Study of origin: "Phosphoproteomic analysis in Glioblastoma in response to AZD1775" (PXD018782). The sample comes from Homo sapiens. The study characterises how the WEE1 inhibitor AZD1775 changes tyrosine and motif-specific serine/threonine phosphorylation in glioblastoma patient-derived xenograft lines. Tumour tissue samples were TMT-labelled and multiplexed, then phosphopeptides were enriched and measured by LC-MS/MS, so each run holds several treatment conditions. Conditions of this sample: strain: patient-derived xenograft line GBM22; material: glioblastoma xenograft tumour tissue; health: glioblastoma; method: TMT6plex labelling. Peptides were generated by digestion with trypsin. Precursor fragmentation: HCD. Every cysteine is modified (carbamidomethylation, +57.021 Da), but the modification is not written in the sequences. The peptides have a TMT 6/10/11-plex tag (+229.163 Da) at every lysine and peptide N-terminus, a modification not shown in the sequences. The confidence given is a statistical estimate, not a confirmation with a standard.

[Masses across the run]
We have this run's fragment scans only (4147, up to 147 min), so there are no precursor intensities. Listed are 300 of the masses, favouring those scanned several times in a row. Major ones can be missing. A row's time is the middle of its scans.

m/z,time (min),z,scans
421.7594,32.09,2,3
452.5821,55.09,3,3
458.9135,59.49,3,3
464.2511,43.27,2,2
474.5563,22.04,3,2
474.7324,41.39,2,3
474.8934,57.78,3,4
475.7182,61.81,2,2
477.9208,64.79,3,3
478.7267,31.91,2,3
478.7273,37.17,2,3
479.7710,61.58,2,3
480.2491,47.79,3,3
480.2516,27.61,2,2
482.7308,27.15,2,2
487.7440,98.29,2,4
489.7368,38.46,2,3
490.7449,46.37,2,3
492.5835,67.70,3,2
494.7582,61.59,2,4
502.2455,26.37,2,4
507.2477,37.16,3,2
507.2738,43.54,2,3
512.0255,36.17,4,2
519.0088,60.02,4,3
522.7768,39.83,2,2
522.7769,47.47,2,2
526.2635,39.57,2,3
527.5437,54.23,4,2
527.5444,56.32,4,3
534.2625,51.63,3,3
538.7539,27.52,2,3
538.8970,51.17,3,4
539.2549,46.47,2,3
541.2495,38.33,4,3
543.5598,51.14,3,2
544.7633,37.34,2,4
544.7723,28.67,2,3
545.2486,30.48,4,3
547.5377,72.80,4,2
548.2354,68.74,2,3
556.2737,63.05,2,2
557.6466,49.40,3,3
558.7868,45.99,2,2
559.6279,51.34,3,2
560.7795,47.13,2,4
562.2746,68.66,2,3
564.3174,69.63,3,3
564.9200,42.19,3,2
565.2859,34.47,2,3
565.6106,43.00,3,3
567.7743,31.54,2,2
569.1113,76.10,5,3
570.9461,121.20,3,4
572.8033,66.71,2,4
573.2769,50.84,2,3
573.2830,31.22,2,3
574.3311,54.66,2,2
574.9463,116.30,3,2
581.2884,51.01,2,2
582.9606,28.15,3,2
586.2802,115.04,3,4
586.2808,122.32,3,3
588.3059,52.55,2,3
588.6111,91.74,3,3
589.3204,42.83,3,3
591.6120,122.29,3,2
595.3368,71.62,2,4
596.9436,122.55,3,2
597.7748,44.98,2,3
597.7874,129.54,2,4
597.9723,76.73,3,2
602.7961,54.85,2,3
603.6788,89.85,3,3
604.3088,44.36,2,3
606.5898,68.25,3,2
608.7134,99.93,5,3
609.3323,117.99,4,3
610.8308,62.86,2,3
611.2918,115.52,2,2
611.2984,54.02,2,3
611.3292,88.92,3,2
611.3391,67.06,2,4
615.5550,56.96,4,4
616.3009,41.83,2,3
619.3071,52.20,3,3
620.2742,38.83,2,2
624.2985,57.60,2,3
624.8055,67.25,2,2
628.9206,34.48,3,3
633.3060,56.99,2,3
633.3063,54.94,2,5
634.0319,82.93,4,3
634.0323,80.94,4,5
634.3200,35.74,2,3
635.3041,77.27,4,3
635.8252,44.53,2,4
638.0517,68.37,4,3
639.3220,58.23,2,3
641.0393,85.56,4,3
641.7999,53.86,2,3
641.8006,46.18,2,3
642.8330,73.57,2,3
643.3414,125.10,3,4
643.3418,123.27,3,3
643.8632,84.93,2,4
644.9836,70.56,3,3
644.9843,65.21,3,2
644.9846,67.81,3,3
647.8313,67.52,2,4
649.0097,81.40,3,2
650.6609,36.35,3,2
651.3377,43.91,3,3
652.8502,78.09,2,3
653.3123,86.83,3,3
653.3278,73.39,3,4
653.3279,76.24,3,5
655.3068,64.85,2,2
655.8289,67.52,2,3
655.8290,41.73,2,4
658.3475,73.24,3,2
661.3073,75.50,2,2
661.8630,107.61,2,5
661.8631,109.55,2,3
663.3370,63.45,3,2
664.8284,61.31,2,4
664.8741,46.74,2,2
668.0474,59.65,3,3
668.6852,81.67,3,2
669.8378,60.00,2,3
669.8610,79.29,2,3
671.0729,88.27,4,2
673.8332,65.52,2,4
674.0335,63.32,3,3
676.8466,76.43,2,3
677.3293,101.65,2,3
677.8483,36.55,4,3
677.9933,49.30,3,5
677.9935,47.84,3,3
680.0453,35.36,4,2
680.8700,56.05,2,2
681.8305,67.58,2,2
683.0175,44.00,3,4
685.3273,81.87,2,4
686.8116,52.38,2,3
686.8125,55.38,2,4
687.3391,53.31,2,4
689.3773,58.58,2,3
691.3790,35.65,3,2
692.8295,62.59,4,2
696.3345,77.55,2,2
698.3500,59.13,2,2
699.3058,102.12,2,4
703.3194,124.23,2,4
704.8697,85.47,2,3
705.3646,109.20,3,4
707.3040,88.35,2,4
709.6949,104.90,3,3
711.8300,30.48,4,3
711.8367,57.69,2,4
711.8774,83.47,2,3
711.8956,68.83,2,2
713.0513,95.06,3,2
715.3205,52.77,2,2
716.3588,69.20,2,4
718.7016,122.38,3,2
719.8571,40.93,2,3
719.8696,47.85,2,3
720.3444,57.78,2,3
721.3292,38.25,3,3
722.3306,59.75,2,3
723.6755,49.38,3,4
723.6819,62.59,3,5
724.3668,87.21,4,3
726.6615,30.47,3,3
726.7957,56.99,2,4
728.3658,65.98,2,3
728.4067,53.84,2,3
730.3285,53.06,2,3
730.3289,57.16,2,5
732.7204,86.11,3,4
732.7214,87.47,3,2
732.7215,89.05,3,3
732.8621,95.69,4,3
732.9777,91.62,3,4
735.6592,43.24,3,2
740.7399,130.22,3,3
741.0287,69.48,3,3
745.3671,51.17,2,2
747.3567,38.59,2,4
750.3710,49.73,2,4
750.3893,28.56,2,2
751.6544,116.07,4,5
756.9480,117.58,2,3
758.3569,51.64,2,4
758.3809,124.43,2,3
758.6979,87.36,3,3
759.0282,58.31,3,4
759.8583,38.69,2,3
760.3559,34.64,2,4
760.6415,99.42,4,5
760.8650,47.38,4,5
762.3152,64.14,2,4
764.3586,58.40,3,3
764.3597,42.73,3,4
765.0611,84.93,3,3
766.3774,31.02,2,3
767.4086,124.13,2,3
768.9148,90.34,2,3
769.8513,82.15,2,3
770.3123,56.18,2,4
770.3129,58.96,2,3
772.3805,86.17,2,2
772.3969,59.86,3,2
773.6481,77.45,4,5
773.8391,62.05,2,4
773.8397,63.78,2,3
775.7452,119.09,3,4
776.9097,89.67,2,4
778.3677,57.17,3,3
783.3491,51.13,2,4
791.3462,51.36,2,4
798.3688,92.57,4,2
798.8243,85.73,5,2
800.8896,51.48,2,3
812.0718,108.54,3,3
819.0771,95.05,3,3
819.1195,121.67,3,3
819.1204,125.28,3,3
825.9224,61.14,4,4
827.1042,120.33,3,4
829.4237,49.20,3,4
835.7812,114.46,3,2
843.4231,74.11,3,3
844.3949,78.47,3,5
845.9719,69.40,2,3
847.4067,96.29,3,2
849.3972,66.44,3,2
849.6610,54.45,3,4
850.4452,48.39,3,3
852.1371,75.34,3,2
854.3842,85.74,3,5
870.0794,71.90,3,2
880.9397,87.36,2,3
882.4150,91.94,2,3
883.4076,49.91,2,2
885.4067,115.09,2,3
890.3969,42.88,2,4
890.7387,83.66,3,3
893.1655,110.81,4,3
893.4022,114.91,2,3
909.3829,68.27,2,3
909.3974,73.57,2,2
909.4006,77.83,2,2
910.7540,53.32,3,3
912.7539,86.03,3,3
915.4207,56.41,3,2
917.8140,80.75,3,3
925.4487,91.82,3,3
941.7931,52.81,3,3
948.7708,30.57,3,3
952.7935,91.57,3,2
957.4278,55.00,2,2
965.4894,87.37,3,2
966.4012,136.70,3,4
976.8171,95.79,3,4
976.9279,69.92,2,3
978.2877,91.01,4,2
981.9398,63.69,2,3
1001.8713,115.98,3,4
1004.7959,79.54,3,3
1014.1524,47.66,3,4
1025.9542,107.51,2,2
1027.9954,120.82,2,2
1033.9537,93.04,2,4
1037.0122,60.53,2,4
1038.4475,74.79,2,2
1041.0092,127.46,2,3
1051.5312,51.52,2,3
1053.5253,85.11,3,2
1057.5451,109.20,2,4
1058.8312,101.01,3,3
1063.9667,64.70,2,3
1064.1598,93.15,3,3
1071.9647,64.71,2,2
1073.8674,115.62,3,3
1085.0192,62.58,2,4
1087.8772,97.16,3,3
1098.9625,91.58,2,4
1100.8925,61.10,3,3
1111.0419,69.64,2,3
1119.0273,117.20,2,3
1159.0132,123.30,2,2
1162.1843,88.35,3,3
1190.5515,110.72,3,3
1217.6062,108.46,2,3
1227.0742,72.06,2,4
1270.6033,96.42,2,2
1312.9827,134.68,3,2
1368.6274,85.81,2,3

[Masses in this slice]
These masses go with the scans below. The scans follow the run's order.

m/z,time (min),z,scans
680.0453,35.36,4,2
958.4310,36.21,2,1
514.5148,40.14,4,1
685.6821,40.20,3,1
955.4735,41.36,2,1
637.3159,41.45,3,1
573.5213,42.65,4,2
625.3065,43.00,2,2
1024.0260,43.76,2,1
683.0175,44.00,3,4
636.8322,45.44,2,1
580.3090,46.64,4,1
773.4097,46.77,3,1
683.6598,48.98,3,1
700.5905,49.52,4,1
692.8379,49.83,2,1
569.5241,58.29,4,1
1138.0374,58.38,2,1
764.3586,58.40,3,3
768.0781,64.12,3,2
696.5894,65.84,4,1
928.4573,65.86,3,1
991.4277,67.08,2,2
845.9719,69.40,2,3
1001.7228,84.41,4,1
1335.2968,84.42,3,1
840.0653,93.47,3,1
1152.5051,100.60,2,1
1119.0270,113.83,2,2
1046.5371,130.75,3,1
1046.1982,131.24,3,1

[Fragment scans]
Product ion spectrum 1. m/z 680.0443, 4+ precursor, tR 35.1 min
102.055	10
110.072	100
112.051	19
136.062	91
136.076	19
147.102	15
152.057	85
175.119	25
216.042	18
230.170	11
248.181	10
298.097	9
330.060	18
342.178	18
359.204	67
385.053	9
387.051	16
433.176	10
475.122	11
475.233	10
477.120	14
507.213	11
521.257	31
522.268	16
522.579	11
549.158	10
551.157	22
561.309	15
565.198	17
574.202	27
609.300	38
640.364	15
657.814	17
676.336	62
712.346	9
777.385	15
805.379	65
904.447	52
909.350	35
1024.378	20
Peak identities: 102.055 = immonium E, 110.072 = immonium H, 136.076 = immonium Y, 175.119 = y1, 216.042 = immonium Y(ph), 230.170 = whole tag, 298.097 = int(CH), 342.178 = y3-NH3, 359.204 = y3, 521.257 = b7^2, 522.268 = y4, 522.579 = b11^3, 551.157 = int(GY(+79.97)SY), 561.309 = b3, 609.300 = y5, 657.814 = b9^2, 676.336 = b4, 777.385 = a5, 805.379 = b5, 904.447 = b6, 909.350 = y7, 1024.378 = y8
Peptide: TTEDEVHICHNQDGY(+79.97)SYPSR
ID confidence: 98%

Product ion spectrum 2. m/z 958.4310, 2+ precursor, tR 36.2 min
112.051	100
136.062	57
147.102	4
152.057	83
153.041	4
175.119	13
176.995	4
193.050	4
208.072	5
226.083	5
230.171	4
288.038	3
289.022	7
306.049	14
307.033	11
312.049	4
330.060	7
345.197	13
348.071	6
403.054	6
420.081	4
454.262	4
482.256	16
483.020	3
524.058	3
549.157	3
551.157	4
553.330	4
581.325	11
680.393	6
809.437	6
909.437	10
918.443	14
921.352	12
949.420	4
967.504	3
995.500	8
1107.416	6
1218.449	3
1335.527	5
Peak identities: 175.119 = y1, 230.171 = whole tag, 345.197 = b1, 454.262 = a2, 482.256 = b2, 553.330 = a3, 581.325 = b3, 680.393 = b4, 809.437 = b5, 909.437 = precursor-H3PO4^2, 921.352 = y7, 949.420 = precursor-H2O^2, 967.504 = a7, 995.500 = b7, 1107.416 = y9, 1218.449 = y10-H2O, 1335.527 = y11
Peptide: DHVVEGEPYAGY(+79.97)DR
ID confidence: 60%
Other candidates: DHVVEGEPY(+79.97)AGYDR - 40%
The fragments leave the site open.

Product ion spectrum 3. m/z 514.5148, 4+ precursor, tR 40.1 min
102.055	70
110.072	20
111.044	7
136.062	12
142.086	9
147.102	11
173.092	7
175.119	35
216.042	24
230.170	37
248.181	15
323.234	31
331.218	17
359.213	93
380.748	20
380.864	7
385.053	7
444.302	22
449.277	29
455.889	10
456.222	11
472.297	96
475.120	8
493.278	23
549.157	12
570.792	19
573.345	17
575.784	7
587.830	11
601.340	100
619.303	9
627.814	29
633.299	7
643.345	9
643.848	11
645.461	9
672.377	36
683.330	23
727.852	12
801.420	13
Peak identities: 102.055 = immonium E, 110.072 = immonium H, 175.119 = y1, 216.042 = immonium Y(ph), 230.170 = whole tag, 323.234 = y3^2, 331.218 = a1, 359.213 = b1, 380.748 = y4^2, 380.864 = y6^3, 444.302 = a2, 449.277 = y5^2, 472.297 = b2, 570.792 = y6^2, 573.345 = a3, 601.340 = b3, 619.303 = y7-NH3^2, 627.814 = y7^2, 645.461 = y3, 672.377 = b4, 683.330 = y8-H2O^2, 727.852 = y9^2, 801.420 = b5
Peptide: ELEAENY(+79.97)HDIKR
ID confidence: 99%

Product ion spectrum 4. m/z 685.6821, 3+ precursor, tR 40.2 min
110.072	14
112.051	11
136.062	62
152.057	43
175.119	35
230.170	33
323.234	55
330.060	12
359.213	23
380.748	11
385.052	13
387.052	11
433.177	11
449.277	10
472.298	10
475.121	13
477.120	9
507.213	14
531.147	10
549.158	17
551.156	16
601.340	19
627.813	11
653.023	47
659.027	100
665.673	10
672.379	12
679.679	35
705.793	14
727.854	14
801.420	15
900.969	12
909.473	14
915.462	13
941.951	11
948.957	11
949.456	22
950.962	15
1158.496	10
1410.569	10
The same neutral mass as scan 3, at another charge and at about the same time. The peaks in common include scan 3's b4, b5, y1, y3^2, y4^2, y5^2, y7^2 and y9^2.
Peak identities: 110.072 = immonium H, 175.119 = y1, 230.170 = whole tag, 323.234 = y3^2, 359.213 = b1, 380.748 = y4^2, 449.277 = y5^2, 472.298 = b2, 601.340 = b3, 627.813 = y7^2, 653.023 = precursor-H3PO4^3, 672.379 = b4, 679.679 = precursor-H2O^3, 705.793 = b9^2, 727.854 = y9^2, 801.420 = b5, 915.462 = b6, 1158.496 = b7, 1410.569 = b9
Peptide: ELEAENY(+79.97)HDIKR
ID confidence: 99%

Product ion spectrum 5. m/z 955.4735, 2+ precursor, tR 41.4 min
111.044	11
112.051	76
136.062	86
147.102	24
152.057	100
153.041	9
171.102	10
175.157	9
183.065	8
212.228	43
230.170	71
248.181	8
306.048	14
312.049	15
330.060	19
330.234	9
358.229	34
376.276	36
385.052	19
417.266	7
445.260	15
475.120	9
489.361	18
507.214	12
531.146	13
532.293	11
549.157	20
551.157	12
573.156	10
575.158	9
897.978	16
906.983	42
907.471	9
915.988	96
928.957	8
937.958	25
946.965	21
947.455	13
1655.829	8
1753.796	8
Peak identities: 230.170 = whole tag, 330.234 = a1, 358.229 = b1, 376.276 = y1, 417.266 = a2, 445.260 = b2, 489.361 = y2, 532.293 = b3, 946.965 = precursor-NH3^2
Peptide: QSSSTNY(+79.97)TNELK
ID confidence: 70%
Other candidates: QSSS(+79.97)TNYTNELK - 10%; another sequence or form - 20%
The fragments leave the site open.

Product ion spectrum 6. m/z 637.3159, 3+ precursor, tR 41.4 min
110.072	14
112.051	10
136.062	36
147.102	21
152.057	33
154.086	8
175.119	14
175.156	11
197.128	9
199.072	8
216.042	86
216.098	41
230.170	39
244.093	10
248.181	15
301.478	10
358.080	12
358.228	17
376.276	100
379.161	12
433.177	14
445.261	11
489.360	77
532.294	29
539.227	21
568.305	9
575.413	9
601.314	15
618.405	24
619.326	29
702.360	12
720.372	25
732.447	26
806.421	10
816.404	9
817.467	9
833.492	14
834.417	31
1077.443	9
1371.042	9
Peak identities: 216.042 = immonium Y(ph), 216.098 = int(TN), 230.170 = whole tag, 244.093 = int(NE), 358.080 = int(NY(+79.97)), 358.228 = b1, 376.276 = y1, 445.261 = b2, 489.360 = y2, 532.294 = b3, 601.314 = b4-H2O, 618.405 = y3, 619.326 = b4, 702.360 = b5-H2O, 720.372 = b5, 732.447 = y4, 806.421 = a6, 816.404 = b6-H2O, 833.492 = y5, 834.417 = b6, 1077.443 = b7
Peptide: QSSSTNY(+79.97)TNELK
ID confidence: 99%

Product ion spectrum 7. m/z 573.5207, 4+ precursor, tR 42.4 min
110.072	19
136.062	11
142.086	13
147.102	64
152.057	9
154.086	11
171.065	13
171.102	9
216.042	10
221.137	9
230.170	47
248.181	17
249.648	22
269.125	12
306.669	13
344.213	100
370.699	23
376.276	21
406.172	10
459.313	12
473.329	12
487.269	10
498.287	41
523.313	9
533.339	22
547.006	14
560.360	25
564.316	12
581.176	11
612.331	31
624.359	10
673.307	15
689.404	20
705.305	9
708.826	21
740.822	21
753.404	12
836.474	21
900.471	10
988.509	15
Peak identities: 110.072 = immonium H, 216.042 = immonium Y(ph), 230.170 = whole tag, 269.125 = int(PGN), 344.213 = b1, 376.276 = y1, 459.313 = y2-CH4SO, 498.287 = b3, 523.313 = y2, 560.360 = y3-CH4SO, 581.176 = int(AY(+79.97)EH), 612.331 = b4, 624.359 = y3, 673.307 = y8-CH4SO^2, 689.404 = y4-CH4SO, 705.305 = y8^2, 708.826 = y9-CH4SO^2, 740.822 = y9^2, 753.404 = y4, 836.474 = y5-CH4SO, 900.471 = y5
Peptide: NPGNQAAY(+79.97)EHFETM(+15.99)K
ID confidence: 99%

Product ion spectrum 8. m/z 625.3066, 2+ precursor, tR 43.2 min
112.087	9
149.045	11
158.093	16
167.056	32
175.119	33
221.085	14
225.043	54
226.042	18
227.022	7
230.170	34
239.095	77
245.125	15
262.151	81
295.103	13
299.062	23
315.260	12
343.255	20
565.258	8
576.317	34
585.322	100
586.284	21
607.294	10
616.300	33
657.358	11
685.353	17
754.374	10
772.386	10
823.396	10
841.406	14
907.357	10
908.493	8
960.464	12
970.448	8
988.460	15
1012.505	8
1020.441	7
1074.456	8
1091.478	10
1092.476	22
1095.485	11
Peak identities: 112.087 = immonium R-NH3, 158.093 = y1-NH3, 175.119 = y1, 230.170 = whole tag, 245.125 = y2-NH3, 262.151 = y2, 315.260 = a1, 343.255 = b1, 565.258 = y5, 576.317 = precursor-H3PO4^2, 586.284 = b2, 616.300 = precursor-H2O^2, 657.358 = a3, 685.353 = b3, 754.374 = b4-H2O, 772.386 = b4, 841.406 = b5-H2O, 907.357 = y7, 960.464 = a6, 970.448 = b6-H2O, 988.460 = b6
Peptide: LY(+79.97)VSSESR
ID confidence: 99%

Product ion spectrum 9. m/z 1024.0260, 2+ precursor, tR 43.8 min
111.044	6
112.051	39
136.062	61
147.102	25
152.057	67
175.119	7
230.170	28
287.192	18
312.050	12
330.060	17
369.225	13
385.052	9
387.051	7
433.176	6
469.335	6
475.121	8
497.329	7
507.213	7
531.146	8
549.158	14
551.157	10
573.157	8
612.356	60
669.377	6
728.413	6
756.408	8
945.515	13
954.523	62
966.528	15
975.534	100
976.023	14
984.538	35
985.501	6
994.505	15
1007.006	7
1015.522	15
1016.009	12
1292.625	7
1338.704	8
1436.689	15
Peak identities: 175.119 = y1, 230.170 = whole tag, 287.192 = b1, 369.225 = y3, 469.335 = a3, 497.329 = b3, 612.356 = b4, 669.377 = b5, 728.413 = a6, 756.408 = b6
Peptide: GPLDGSPY(+79.97)AQVQRPPR
ID confidence: 85%
Other candidates: GPLDGS(+79.97)PYAQVQRPPR - 5%
The fragments leave the site open.

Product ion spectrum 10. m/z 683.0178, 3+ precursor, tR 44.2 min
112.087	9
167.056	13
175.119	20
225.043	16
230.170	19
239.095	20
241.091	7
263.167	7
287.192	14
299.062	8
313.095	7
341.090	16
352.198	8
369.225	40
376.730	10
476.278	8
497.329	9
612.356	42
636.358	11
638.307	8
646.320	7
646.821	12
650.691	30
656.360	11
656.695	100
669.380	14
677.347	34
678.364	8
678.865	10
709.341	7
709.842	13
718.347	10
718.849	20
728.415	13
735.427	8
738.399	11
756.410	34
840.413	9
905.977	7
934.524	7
Same neutral mass as scan 9, at another charge and at about the same time. Recurring here: scan 9's b1, b3, b4, b5, b6, y1 and y3.
Peak identities: 112.087 = immonium R-NH3, 175.119 = y1, 230.170 = whole tag, 263.167 = y4^2, 287.192 = b1, 313.095 = int(PY(+79.97)-CO), 341.090 = int(PY(+79.97)), 352.198 = y3-NH3, 369.225 = y3, 376.730 = y6^2, 476.278 = y8^2, 497.329 = b3, 612.356 = b4, 636.358 = y5-NH3, 646.320 = y10^2, 669.380 = b5, 677.347 = precursor-NH3^3, 709.341 = y12-H2O^2, 718.347 = y12^2, 728.415 = a6, 735.427 = y6-NH3, 738.399 = b6-H2O, 756.410 = b6, 934.524 = y8-NH3
Peptide: GPLDGSPY(+79.97)AQVQRPPR
ID confidence: 99%

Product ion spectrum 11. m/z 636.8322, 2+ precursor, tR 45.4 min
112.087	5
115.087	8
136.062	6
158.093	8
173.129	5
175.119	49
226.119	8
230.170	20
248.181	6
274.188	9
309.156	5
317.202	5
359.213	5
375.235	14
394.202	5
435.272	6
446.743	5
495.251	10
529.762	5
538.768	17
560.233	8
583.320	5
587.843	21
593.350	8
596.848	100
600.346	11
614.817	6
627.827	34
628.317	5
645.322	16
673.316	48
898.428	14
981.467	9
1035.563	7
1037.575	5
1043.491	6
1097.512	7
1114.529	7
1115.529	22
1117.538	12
Peak identities: 112.087 = immonium R-NH3, 158.093 = y1-NH3, 175.119 = y1, 226.119 = int(PQ), 230.170 = whole tag, 274.188 = y2, 317.202 = b1, 375.235 = y3, 560.233 = b2, 583.320 = y5-NH3, 587.843 = precursor-H3PO4^2, 600.346 = y5, 627.827 = precursor-H2O^2, 628.317 = precursor-NH3^2, 645.322 = a3, 673.316 = b3, 898.428 = b5, 981.467 = b6-H2O
Peptide: SY(+79.97)LPQTVR
ID confidence: 99%

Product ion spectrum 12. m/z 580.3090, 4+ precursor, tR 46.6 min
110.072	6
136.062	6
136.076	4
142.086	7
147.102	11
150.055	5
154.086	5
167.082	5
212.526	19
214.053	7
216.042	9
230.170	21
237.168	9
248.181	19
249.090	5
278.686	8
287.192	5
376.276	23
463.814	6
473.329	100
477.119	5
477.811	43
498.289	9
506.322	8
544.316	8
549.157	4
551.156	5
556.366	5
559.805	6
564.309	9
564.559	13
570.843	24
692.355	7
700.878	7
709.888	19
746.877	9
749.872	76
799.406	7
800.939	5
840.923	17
Peak identities: 136.076 = immonium Y, 216.042 = immonium Y(ph), 230.170 = whole tag, 237.168 = y2^2, 249.090 = int(TM(+15.99)), 287.192 = b1, 376.276 = y1, 473.329 = y2, 477.811 = b5^2, 498.289 = b3, 506.322 = b6^2, 556.366 = y3-CH4SO, 564.309 = precursor-CH4SO^4, 564.559 = precursor-CH4SO^4 13C, 570.843 = b7^2, 692.355 = b8^2, 749.872 = b9^2, 799.406 = b10^2, 840.923 = b11-H2O^2
Peptide: GPNVKGEY(+79.97)DVTM(+15.99)PK
ID confidence: 98%

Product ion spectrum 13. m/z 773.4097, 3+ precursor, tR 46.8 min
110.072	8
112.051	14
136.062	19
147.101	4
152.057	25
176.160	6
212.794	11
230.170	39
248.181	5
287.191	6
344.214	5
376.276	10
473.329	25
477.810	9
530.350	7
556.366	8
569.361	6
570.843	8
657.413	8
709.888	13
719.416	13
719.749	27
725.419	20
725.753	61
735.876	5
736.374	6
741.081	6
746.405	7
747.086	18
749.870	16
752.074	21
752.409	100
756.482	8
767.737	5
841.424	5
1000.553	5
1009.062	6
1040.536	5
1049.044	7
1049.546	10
Same neutral mass as scan 12, at another charge and at about the same time. Recurring here: that scan's b1, b5^2, b7^2, b9^2, y1 and y2.
Peak identities: 230.170 = whole tag, 287.191 = b1, 376.276 = y1, 473.329 = y2, 477.810 = b5^2, 556.366 = y3-CH4SO, 570.843 = b7^2, 657.413 = y4-CH4SO, 749.870 = b9^2, 752.074 = precursor-CH4SO^3, 756.482 = y5-CH4SO, 767.737 = precursor-NH3^3
Peptide: GPNVKGEY(+79.97)DVTM(+15.99)PK
ID confidence: 85%
Other candidates: another sequence or form - 15%

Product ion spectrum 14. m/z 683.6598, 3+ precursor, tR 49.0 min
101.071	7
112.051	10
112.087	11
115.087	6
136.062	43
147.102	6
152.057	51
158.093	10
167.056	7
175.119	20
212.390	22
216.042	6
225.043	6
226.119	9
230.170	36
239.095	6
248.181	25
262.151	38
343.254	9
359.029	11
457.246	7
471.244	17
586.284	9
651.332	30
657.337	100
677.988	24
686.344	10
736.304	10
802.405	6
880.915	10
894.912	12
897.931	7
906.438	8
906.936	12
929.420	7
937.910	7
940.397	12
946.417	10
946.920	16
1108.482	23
Peak identities: 101.071 = immonium Q, 112.087 = immonium R-NH3, 158.093 = y1-NH3, 175.119 = y1, 216.042 = immonium Y(ph), 226.119 = int(PAG), 230.170 = whole tag, 262.151 = y2, 343.254 = b1, 471.244 = b5^2, 586.284 = b2, 657.337 = b9^2, 677.988 = precursor-NH3^3, 736.304 = y6, 929.420 = b14-NH3^2, 940.397 = y8, 1108.482 = y10
Peptide: LY(+79.97)AQRPAGFGCQESR
ID confidence: 99%

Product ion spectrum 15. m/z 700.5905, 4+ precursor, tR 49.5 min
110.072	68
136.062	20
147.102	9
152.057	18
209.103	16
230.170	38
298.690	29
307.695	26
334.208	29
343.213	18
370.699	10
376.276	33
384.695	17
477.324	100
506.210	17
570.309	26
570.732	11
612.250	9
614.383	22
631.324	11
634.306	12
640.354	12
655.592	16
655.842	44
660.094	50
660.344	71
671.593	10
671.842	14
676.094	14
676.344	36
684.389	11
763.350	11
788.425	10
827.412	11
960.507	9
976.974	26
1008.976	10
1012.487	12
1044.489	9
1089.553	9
Peak identities: 110.072 = immonium H, 209.103 = int(AH), 230.170 = whole tag, 298.690 = y3-H2O^2, 307.695 = y3^2, 334.208 = y4-H2O^2, 343.213 = y4^2, 376.276 = y1, 477.324 = y2, 570.309 = b4-CH4SO, 614.383 = y3, 634.306 = b4, 676.094 = precursor-H3PO4^4, 676.344 = precursor-H3PO4^4 13C, 763.350 = b5, 1008.976 = b13-H3PO4^2, 1044.489 = b14-H3PO4^2
Peptide: AM(+15.99)ADELS(+79.97)EKQVY(+79.97)DAHTK
ID confidence: 90%

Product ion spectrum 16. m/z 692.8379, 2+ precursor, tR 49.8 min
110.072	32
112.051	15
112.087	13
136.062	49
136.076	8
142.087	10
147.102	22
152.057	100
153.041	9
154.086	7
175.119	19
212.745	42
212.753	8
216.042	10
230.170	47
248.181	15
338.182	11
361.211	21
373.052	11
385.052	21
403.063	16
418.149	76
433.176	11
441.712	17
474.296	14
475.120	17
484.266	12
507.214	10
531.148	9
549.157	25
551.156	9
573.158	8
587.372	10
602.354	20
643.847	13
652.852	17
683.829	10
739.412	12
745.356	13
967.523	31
Peak identities: 110.072 = immonium H, 112.087 = immonium R-NH3, 136.076 = immonium Y, 175.119 = y1, 216.042 = immonium Y(ph), 230.170 = whole tag, 361.211 = b1, 418.149 = y2, 474.296 = b2, 484.266 = b6^2, 602.354 = b3, 643.847 = precursor-H3PO4^2, 683.829 = precursor-H2O^2, 739.412 = b4, 967.523 = b6
Peptide: MLQHIDY(+79.97)R
ID confidence: 99%

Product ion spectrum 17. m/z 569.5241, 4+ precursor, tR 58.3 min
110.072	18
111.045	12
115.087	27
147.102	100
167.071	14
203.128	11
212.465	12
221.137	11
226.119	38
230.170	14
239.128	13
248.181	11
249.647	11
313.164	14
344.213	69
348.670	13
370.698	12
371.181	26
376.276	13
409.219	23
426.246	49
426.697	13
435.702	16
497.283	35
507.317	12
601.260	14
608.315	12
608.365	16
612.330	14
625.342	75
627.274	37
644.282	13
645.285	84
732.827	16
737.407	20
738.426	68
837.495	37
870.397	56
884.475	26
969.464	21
Compared with scan 7, the neutral mass is about 15.99 Da lighter. Shared peaks include that scan's b1, b4 and y1. Moved by the same mass, divided by the ion's charge: that scan's y2 to 507.317, y3 to 608.365, y4 to 737.407, y5 to 884.475, y9^2 to 732.827.
Peak identities: 110.072 = immonium H, 230.170 = whole tag, 344.213 = b1, 376.276 = y1, 507.317 = y2, 608.365 = y3, 612.330 = b4, 732.827 = y9^2, 737.407 = y4, 884.475 = y5
Peptide: NPGNQAAY(+79.97)EHFETMK
ID confidence: 99%

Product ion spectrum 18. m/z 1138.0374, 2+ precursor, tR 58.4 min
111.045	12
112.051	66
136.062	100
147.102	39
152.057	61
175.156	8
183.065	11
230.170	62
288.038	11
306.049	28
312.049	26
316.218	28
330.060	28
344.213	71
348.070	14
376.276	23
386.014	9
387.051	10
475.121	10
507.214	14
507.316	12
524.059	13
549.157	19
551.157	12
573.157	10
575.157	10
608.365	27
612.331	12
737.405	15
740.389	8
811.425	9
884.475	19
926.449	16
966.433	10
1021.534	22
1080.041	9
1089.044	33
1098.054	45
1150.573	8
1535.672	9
Same neutral mass as scan 17, at another charge and at about the same time. Shared peaks include that scan's b1, b4, y1, y2, y3, y4 and y5.
Peak identities: 230.170 = whole tag, 316.218 = a1, 344.213 = b1, 376.276 = y1, 507.316 = y2, 608.365 = y3, 612.331 = b4, 737.405 = y4, 740.389 = b5, 811.425 = b6, 884.475 = y5, 966.433 = y14^2, 1021.534 = y6, 1089.044 = precursor-H3PO4^2, 1150.573 = y7, 1535.672 = y10
Peptide: NPGNQAAY(+79.97)EHFETMK
ID confidence: 99%

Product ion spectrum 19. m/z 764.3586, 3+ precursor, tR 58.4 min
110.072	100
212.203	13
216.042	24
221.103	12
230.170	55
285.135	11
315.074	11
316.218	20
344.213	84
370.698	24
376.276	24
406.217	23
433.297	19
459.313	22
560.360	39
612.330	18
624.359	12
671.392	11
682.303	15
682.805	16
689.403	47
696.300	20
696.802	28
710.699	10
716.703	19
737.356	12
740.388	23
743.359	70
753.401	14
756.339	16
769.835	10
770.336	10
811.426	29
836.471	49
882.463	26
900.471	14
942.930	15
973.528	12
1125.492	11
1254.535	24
The same neutral mass as scan 7, in a different charge state, but 16 min later. Recurring here: that scan's b1, b4, y1, y3, y4 and y5.
Peak identities: 110.072 = immonium H, 216.042 = immonium Y(ph), 230.170 = whole tag, 285.135 = int(HF), 315.074 = int(AY(+79.97)), 316.218 = a1, 344.213 = b1, 376.276 = y1, 459.313 = y2-CH4SO, 560.360 = y3-CH4SO, 612.330 = b4, 624.359 = y3, 689.403 = y4-CH4SO, 696.300 = b10^2, 696.802 = b10^2 13C, 740.388 = b5, 753.401 = y4, 769.835 = b11^2, 770.336 = b11^2 13C, 811.426 = b6, 836.471 = y5-CH4SO, 882.463 = b7, 900.471 = y5, 973.528 = y6-CH4SO, 1125.492 = b8, 1254.535 = b9
Peptide: NPGNQAAY(+79.97)EHFETM(+15.99)K
ID confidence: 99%

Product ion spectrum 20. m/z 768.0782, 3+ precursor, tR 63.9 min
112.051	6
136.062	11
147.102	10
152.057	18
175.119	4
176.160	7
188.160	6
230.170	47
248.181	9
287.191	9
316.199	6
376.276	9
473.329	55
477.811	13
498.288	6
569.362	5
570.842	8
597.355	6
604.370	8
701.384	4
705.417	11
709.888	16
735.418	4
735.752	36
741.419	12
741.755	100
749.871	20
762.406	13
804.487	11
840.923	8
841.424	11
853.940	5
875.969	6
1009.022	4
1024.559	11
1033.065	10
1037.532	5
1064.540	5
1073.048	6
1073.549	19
Against scan 12, the neutral mass is about 15.99 Da lighter. Shared peaks include scan 12's b1, b3, b5^2, b7^2, b9^2, y1 and y2.
Peak identities: 230.170 = whole tag, 287.191 = b1, 376.276 = y1, 473.329 = y2, 477.811 = b5^2, 498.288 = b3, 569.362 = a4, 570.842 = b7^2, 597.355 = b4, 604.370 = y3, 705.417 = y4, 735.418 = precursor-H3PO4^3, 749.871 = b9^2, 762.406 = precursor-NH3^3, 804.487 = y5, 840.923 = b11-H2O^2, 841.424 = b11-H2O^2 13C
Peptide: GPNVKGEY(+79.97)DVTMPK
ID confidence: 99%

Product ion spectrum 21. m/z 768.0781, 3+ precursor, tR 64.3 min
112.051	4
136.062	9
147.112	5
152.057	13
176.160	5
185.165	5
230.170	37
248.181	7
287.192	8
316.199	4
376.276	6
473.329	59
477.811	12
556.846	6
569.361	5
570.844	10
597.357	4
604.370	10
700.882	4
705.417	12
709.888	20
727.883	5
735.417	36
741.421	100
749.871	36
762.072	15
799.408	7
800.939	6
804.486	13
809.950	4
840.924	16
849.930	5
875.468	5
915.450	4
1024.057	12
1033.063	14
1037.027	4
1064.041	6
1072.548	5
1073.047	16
Same precursor as scan 20 and at about the same time. The peaks in common include that scan's b5^2, b7^2, b9^2, y1, y2, y3, y4 and y5.
Peak identities: 230.170 = whole tag, 287.192 = b1, 376.276 = y1, 473.329 = y2, 477.811 = b5^2, 569.361 = a4, 570.844 = b7^2, 597.357 = b4, 604.370 = y3, 705.417 = y4, 735.417 = precursor-H3PO4^3, 749.871 = b9^2, 762.072 = precursor-H2O^3, 799.408 = b10^2, 804.486 = y5, 840.924 = b11-H2O^2, 849.930 = b11^2, 915.450 = b12^2
Peptide: GPNVKGEY(+79.97)DVTMPK
ID confidence: 99%

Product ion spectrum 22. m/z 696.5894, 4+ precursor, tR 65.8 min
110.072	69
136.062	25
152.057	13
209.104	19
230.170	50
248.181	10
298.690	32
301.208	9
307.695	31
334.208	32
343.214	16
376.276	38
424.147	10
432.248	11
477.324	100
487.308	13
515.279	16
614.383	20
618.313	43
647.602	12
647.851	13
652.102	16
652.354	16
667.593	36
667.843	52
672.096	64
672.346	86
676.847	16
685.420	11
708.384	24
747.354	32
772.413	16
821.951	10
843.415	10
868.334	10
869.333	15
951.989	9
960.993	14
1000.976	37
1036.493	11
Compared with scan 15, this peptide measures about 16.00 Da lighter. Shared peaks include that scan's y1, y2, y3, y3^2 and y4^2. Shifted by that mass: scan 15's b4 to 618.313, b5 to 747.354.
Peak identities: 110.072 = immonium H, 209.104 = int(AH), 230.170 = whole tag, 298.690 = y3-H2O^2, 301.208 = b1, 307.695 = y3^2, 334.208 = y4-H2O^2, 343.214 = y4^2, 376.276 = y1, 432.248 = b2, 477.324 = y2, 487.308 = int(EK), 614.383 = y3, 618.313 = b4, 672.096 = precursor-H3PO4^4, 672.346 = precursor-H3PO4^4 13C, 685.420 = y4, 708.384 = b9-H3PO4^2, 747.354 = b5, 772.413 = b10-H3PO4^2, 821.951 = b11-H3PO4^2, 1000.976 = b13-H3PO4^2, 1036.493 = b14-H3PO4^2
Peptide: AMADELS(+79.97)EKQVY(+79.97)DAHTK
ID confidence: 99%

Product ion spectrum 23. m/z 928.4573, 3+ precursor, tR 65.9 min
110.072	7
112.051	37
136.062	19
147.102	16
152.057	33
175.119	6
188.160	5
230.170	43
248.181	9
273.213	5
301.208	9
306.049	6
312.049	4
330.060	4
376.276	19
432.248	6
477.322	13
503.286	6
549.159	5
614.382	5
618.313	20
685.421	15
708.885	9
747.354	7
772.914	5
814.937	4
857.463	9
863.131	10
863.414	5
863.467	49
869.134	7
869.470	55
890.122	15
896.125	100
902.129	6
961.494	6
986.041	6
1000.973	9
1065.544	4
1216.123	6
Same neutral mass as scan 22, at another charge and at about the same time. Recurring here: scan 22's b1, b2, b4, b5, y1, y2, y3 and y4.
Peak identities: 110.072 = immonium H, 230.170 = whole tag, 273.213 = a1, 301.208 = b1, 376.276 = y1, 432.248 = b2, 477.322 = y2, 503.286 = b3, 614.382 = y3, 618.313 = b4, 685.421 = y4, 747.354 = b5, 1000.973 = b13-H3PO4^2
Peptide: AMADELS(+79.97)EKQVY(+79.97)DAHTK
ID confidence: 90%

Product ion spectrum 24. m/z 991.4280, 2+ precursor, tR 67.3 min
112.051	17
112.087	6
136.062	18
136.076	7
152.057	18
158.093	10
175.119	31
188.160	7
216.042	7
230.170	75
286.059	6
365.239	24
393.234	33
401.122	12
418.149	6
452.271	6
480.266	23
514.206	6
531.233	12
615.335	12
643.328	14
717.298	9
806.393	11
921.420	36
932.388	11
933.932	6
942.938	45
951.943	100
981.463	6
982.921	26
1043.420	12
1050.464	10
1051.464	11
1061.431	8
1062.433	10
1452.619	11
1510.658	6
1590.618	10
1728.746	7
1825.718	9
Peak identities: 112.087 = immonium R-NH3, 136.076 = immonium Y, 158.093 = y1-NH3, 175.119 = y1, 216.042 = immonium Y(ph), 230.170 = whole tag, 365.239 = a1, 393.234 = b1, 401.122 = y2-NH3, 418.149 = y2, 452.271 = a2, 480.266 = b2, 514.206 = y3-NH3, 531.233 = y3, 615.335 = a3, 643.328 = b3, 717.298 = y5, 806.393 = b4, 921.420 = b5, 932.388 = y7, 982.921 = precursor-NH3^2, 1043.420 = y8-H2O, 1050.464 = b6, 1051.464 = b6 13C, 1061.431 = y8, 1062.433 = y8 13C
Peptide: YSYYDESQGEIY(+79.97)R
ID confidence: 99%

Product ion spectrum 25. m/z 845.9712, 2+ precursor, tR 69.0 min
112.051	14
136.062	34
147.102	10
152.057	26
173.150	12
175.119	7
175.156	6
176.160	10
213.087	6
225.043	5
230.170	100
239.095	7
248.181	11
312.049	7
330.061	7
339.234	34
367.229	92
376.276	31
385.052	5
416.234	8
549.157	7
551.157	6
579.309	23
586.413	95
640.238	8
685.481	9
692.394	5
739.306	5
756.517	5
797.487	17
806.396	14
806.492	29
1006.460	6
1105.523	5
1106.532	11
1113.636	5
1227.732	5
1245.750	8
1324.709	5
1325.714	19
Peak identities: 213.087 = int(PD), 230.170 = whole tag, 339.234 = a1, 367.229 = b1, 376.276 = y1, 579.309 = b3, 586.413 = y3, 640.238 = int(PDIY(+79.97)A), 685.481 = y4, 692.394 = b4, 739.306 = int(PDIY(+79.97)AV), 756.517 = y5, 1006.460 = b6, 1105.523 = b7, 1324.709 = y9
Peptide: HPDIY(+79.97)AVPIK
ID confidence: 99%

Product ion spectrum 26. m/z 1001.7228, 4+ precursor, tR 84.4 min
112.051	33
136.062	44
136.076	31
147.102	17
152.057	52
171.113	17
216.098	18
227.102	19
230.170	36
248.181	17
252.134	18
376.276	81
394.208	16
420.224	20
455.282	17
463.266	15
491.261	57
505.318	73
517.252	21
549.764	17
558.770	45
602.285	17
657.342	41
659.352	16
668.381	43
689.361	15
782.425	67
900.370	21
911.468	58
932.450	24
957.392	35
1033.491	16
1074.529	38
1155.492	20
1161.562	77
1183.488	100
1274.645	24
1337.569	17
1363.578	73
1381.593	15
Peak identities: 136.076 = immonium Y, 216.098 = int(SQ), 227.102 = int(PE), 230.170 = whole tag, 252.134 = int(PPG), 376.276 = y1, 394.208 = int(PGPAA), 420.224 = int(PPGPA), 455.282 = b3, 491.261 = int(PPGPAA), 505.318 = y2, 657.342 = b5, 668.381 = y3, 782.425 = y4, 900.370 = b6, 911.468 = y5, 957.392 = b7, 1074.529 = y6, 1155.492 = a9, 1161.562 = y7, 1183.488 = b9, 1274.645 = y8, 1363.578 = b11-H2O, 1381.593 = b11
Peptide: GPASDY(+79.97)GPEPTPPGPAAPAGTDTTSQLSYENYEK
ID confidence: 90%

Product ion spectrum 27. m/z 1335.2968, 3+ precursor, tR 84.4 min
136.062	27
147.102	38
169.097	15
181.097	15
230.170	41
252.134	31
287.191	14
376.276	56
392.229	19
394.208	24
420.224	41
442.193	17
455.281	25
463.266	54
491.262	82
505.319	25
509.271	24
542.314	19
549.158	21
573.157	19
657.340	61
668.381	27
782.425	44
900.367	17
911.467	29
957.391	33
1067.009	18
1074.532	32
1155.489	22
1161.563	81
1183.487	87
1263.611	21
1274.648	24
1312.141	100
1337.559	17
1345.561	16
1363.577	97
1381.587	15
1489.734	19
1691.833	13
Same neutral mass as scan 26, at another charge and at about the same time. Shared peaks include scan 26's y1, y2, y3, y4, y5, y6, y7 and y8.
Peak identities: 169.097 = int(PA), 230.170 = whole tag, 252.134 = int(PPG), 287.191 = b1, 376.276 = y1, 394.208 = int(PGPAA), 420.224 = int(PPGPA), 442.193 = int(PAGTD), 455.281 = b3, 491.262 = int(PPGPAA), 505.319 = y2, 542.314 = b4, 657.340 = b5, 668.381 = y3, 782.425 = y4, 900.367 = b6, 911.467 = y5, 957.391 = b7, 1067.009 = y17^2, 1074.532 = y6, 1155.489 = a9, 1161.563 = y7, 1183.487 = b9, 1263.611 = y22^2, 1274.648 = y8, 1312.141 = y23^2, 1363.577 = b11-H2O, 1381.587 = b11, 1489.734 = y10, 1691.833 = y12
Peptide: GPASDY(+79.97)GPEPTPPGPAAPAGTDTTSQLSYENYEK
ID confidence: 99%

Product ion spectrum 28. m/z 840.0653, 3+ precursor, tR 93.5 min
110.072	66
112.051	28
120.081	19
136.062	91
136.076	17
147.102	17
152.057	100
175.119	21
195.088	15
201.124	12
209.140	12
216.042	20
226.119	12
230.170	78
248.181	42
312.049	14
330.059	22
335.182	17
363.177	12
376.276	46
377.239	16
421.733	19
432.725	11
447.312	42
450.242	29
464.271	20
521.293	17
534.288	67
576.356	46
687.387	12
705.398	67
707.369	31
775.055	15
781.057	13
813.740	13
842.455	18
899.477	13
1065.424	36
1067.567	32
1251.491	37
Peak identities: 110.072 = immonium H, 120.081 = immonium F, 136.076 = immonium Y, 195.088 = int(GH), 201.124 = int(LS), 216.042 = immonium Y(ph), 226.119 = int(PAG), 230.170 = whole tag, 363.177 = int(PAGH), 376.276 = y1, 377.239 = b1, 421.733 = y5^2, 447.312 = y2, 450.242 = y6^2, 464.271 = b2, 521.293 = b3, 534.288 = y8^2, 576.356 = y3, 687.387 = y4-H2O, 705.398 = y4, 707.369 = b4, 842.455 = y5, 899.477 = y6, 1065.424 = b6, 1067.567 = y8, 1251.491 = b8
Peptide: FSGWY(+79.97)DADLSPAGHEEAK
ID confidence: 99%

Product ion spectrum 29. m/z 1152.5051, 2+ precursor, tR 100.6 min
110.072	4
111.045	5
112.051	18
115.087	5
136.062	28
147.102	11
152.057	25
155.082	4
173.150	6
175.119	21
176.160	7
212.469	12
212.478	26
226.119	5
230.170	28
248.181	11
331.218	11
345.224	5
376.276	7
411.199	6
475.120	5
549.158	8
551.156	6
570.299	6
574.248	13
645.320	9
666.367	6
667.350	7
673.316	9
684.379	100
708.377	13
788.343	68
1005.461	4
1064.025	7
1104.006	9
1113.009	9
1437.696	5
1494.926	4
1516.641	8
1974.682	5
Peak identities: 175.119 = y1, 230.170 = whole tag, 331.218 = b1, 345.224 = y3, 411.199 = int(PNQA), 570.299 = y5-NH3, 574.248 = b2, 645.320 = a3, 667.350 = y6-NH3, 673.316 = b3, 684.379 = y6, 788.343 = b4, 1516.641 = y12
Peptide: TY(+79.97)VDPFTY(+79.97)EDPNQAVR
ID confidence: 85%
Other candidates: another sequence or form - 15%

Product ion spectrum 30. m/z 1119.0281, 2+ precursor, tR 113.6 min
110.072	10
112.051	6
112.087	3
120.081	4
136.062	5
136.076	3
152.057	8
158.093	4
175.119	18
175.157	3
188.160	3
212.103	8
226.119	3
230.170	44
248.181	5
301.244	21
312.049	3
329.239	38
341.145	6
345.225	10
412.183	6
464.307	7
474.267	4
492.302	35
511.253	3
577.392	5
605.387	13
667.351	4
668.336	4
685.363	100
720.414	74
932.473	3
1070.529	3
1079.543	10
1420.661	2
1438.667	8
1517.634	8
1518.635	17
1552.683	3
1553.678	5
Peak identities: 112.087 = immonium R-NH3, 120.081 = immonium F, 136.076 = immonium Y, 158.093 = y1-NH3, 175.119 = y1, 212.103 = int(PN), 230.170 = whole tag, 301.244 = a1, 329.239 = b1, 341.145 = int(PNE), 345.225 = y3, 412.183 = int(PNEA), 464.307 = a2, 474.267 = y4, 492.302 = b2, 511.253 = int(PNEAV), 577.392 = a3, 605.387 = b3, 667.351 = y6-H2O, 668.336 = y6-NH3, 685.363 = y6, 720.414 = b4, 1517.634 = y12, 1552.683 = b10, 1553.678 = b10 13C
Peptide: VYIDPFTY(+79.97)EDPNEAVR
ID confidence: 95%

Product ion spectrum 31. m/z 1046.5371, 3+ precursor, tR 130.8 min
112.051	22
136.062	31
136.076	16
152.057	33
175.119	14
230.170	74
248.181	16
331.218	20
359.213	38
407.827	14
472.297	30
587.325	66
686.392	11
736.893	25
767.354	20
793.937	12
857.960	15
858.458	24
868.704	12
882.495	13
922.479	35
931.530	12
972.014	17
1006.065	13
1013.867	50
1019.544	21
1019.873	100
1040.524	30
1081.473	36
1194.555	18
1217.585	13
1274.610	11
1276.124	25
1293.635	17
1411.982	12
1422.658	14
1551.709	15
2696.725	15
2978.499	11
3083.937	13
Peak identities: 136.076 = immonium Y, 175.119 = y1, 230.170 = whole tag, 331.218 = a1, 359.213 = b1, 472.297 = b2, 587.325 = b3, 686.392 = b4, 736.893 = b8^2, 767.354 = y6, 857.960 = b10^2, 858.458 = b10^2 13C, 922.479 = b11^2, 972.014 = b12^2, 1019.544 = b13-H2O^2, 1040.524 = precursor-NH3^3, 1081.473 = y10, 1194.555 = y11, 1217.585 = y19-NH3^2, 1293.635 = y12, 1422.658 = y13, 1551.709 = y14
Peptide: EIDVSY(+79.97)VKIEEVIGAGEFGEVCR picked at isotope +1
ID confidence: 95%
Other candidates: EIDVS(+79.97)YVKIEEVIGAGEFGEVCR picked at isotope +1 - 5%
The fragments leave the site open.

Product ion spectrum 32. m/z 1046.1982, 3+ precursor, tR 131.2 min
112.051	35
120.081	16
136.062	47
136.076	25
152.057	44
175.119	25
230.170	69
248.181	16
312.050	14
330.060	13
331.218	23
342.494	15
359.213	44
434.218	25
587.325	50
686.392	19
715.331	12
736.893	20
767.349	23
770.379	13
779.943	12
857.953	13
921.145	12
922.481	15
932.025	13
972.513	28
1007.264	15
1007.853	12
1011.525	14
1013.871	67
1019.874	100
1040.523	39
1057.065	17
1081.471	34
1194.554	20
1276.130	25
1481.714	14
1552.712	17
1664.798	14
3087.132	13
Peak identities: 120.081 = immonium F, 136.076 = immonium Y, 175.119 = y1, 230.170 = whole tag, 331.218 = a1, 359.213 = b1, 434.218 = y3, 587.325 = b3, 686.392 = b4, 736.893 = b8^2, 767.349 = y6, 857.953 = b10^2, 922.481 = b11^2, 1011.525 = y16^2, 1040.523 = precursor-NH3^3, 1057.065 = b14^2, 1081.471 = y10, 1194.554 = y11, 1481.714 = b22^2, 1664.798 = y15
Peptide: EIDVSY(+79.97)VKIEEVIGAGEFGEVCR
ID confidence: 95%

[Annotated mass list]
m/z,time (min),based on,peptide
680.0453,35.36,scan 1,TTEDEVHICHNQDGY(+79.97)SYPSR
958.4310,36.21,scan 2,DHVVEGEPYAGY(+79.97)DR (site uncertain)
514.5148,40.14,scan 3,ELEAENY(+79.97)HDIKR
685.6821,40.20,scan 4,ELEAENY(+79.97)HDIKR
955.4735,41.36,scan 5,QSSSTNY(+79.97)TNELK (site uncertain)
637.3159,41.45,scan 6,QSSSTNY(+79.97)TNELK
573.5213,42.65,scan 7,NPGNQAAY(+79.97)EHFETM(+15.99)K
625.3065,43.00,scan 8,LY(+79.97)VSSESR
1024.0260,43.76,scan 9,GPLDGSPY(+79.97)AQVQRPPR (site uncertain)
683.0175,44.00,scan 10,GPLDGSPY(+79.97)AQVQRPPR
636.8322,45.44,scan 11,SY(+79.97)LPQTVR
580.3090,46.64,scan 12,GPNVKGEY(+79.97)DVTM(+15.99)PK
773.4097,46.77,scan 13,GPNVKGEY(+79.97)DVTM(+15.99)PK
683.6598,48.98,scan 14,LY(+79.97)AQRPAGFGCQESR
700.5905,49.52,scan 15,AM(+15.99)ADELS(+79.97)EKQVY(+79.97)DAHTK
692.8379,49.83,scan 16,MLQHIDY(+79.97)R
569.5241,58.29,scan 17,NPGNQAAY(+79.97)EHFETMK
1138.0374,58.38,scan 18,NPGNQAAY(+79.97)EHFETMK
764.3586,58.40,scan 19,NPGNQAAY(+79.97)EHFETM(+15.99)K
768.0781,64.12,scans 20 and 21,GPNVKGEY(+79.97)DVTMPK
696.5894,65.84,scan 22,AMADELS(+79.97)EKQVY(+79.97)DAHTK
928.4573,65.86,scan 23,AMADELS(+79.97)EKQVY(+79.97)DAHTK
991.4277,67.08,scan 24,YSYYDESQGEIY(+79.97)R
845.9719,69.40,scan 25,HPDIY(+79.97)AVPIK
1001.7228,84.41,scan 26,GPASDY(+79.97)GPEPTPPGPAAPAGTDTTSQLSYENYEK
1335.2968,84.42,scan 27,GPASDY(+79.97)GPEPTPPGPAAPAGTDTTSQLSYENYEK
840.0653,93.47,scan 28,FSGWY(+79.97)DADLSPAGHEEAK
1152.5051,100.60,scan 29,TY(+79.97)VDPFTY(+79.97)EDPNQAVR
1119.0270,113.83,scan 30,VYIDPFTY(+79.97)EDPNEAVR
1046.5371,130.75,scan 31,EIDVSY(+79.97)VKIEEVIGAGEFGEVCR picked at isotope +1 (site uncertain)
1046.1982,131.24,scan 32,EIDVSY(+79.97)VKIEEVIGAGEFGEVCR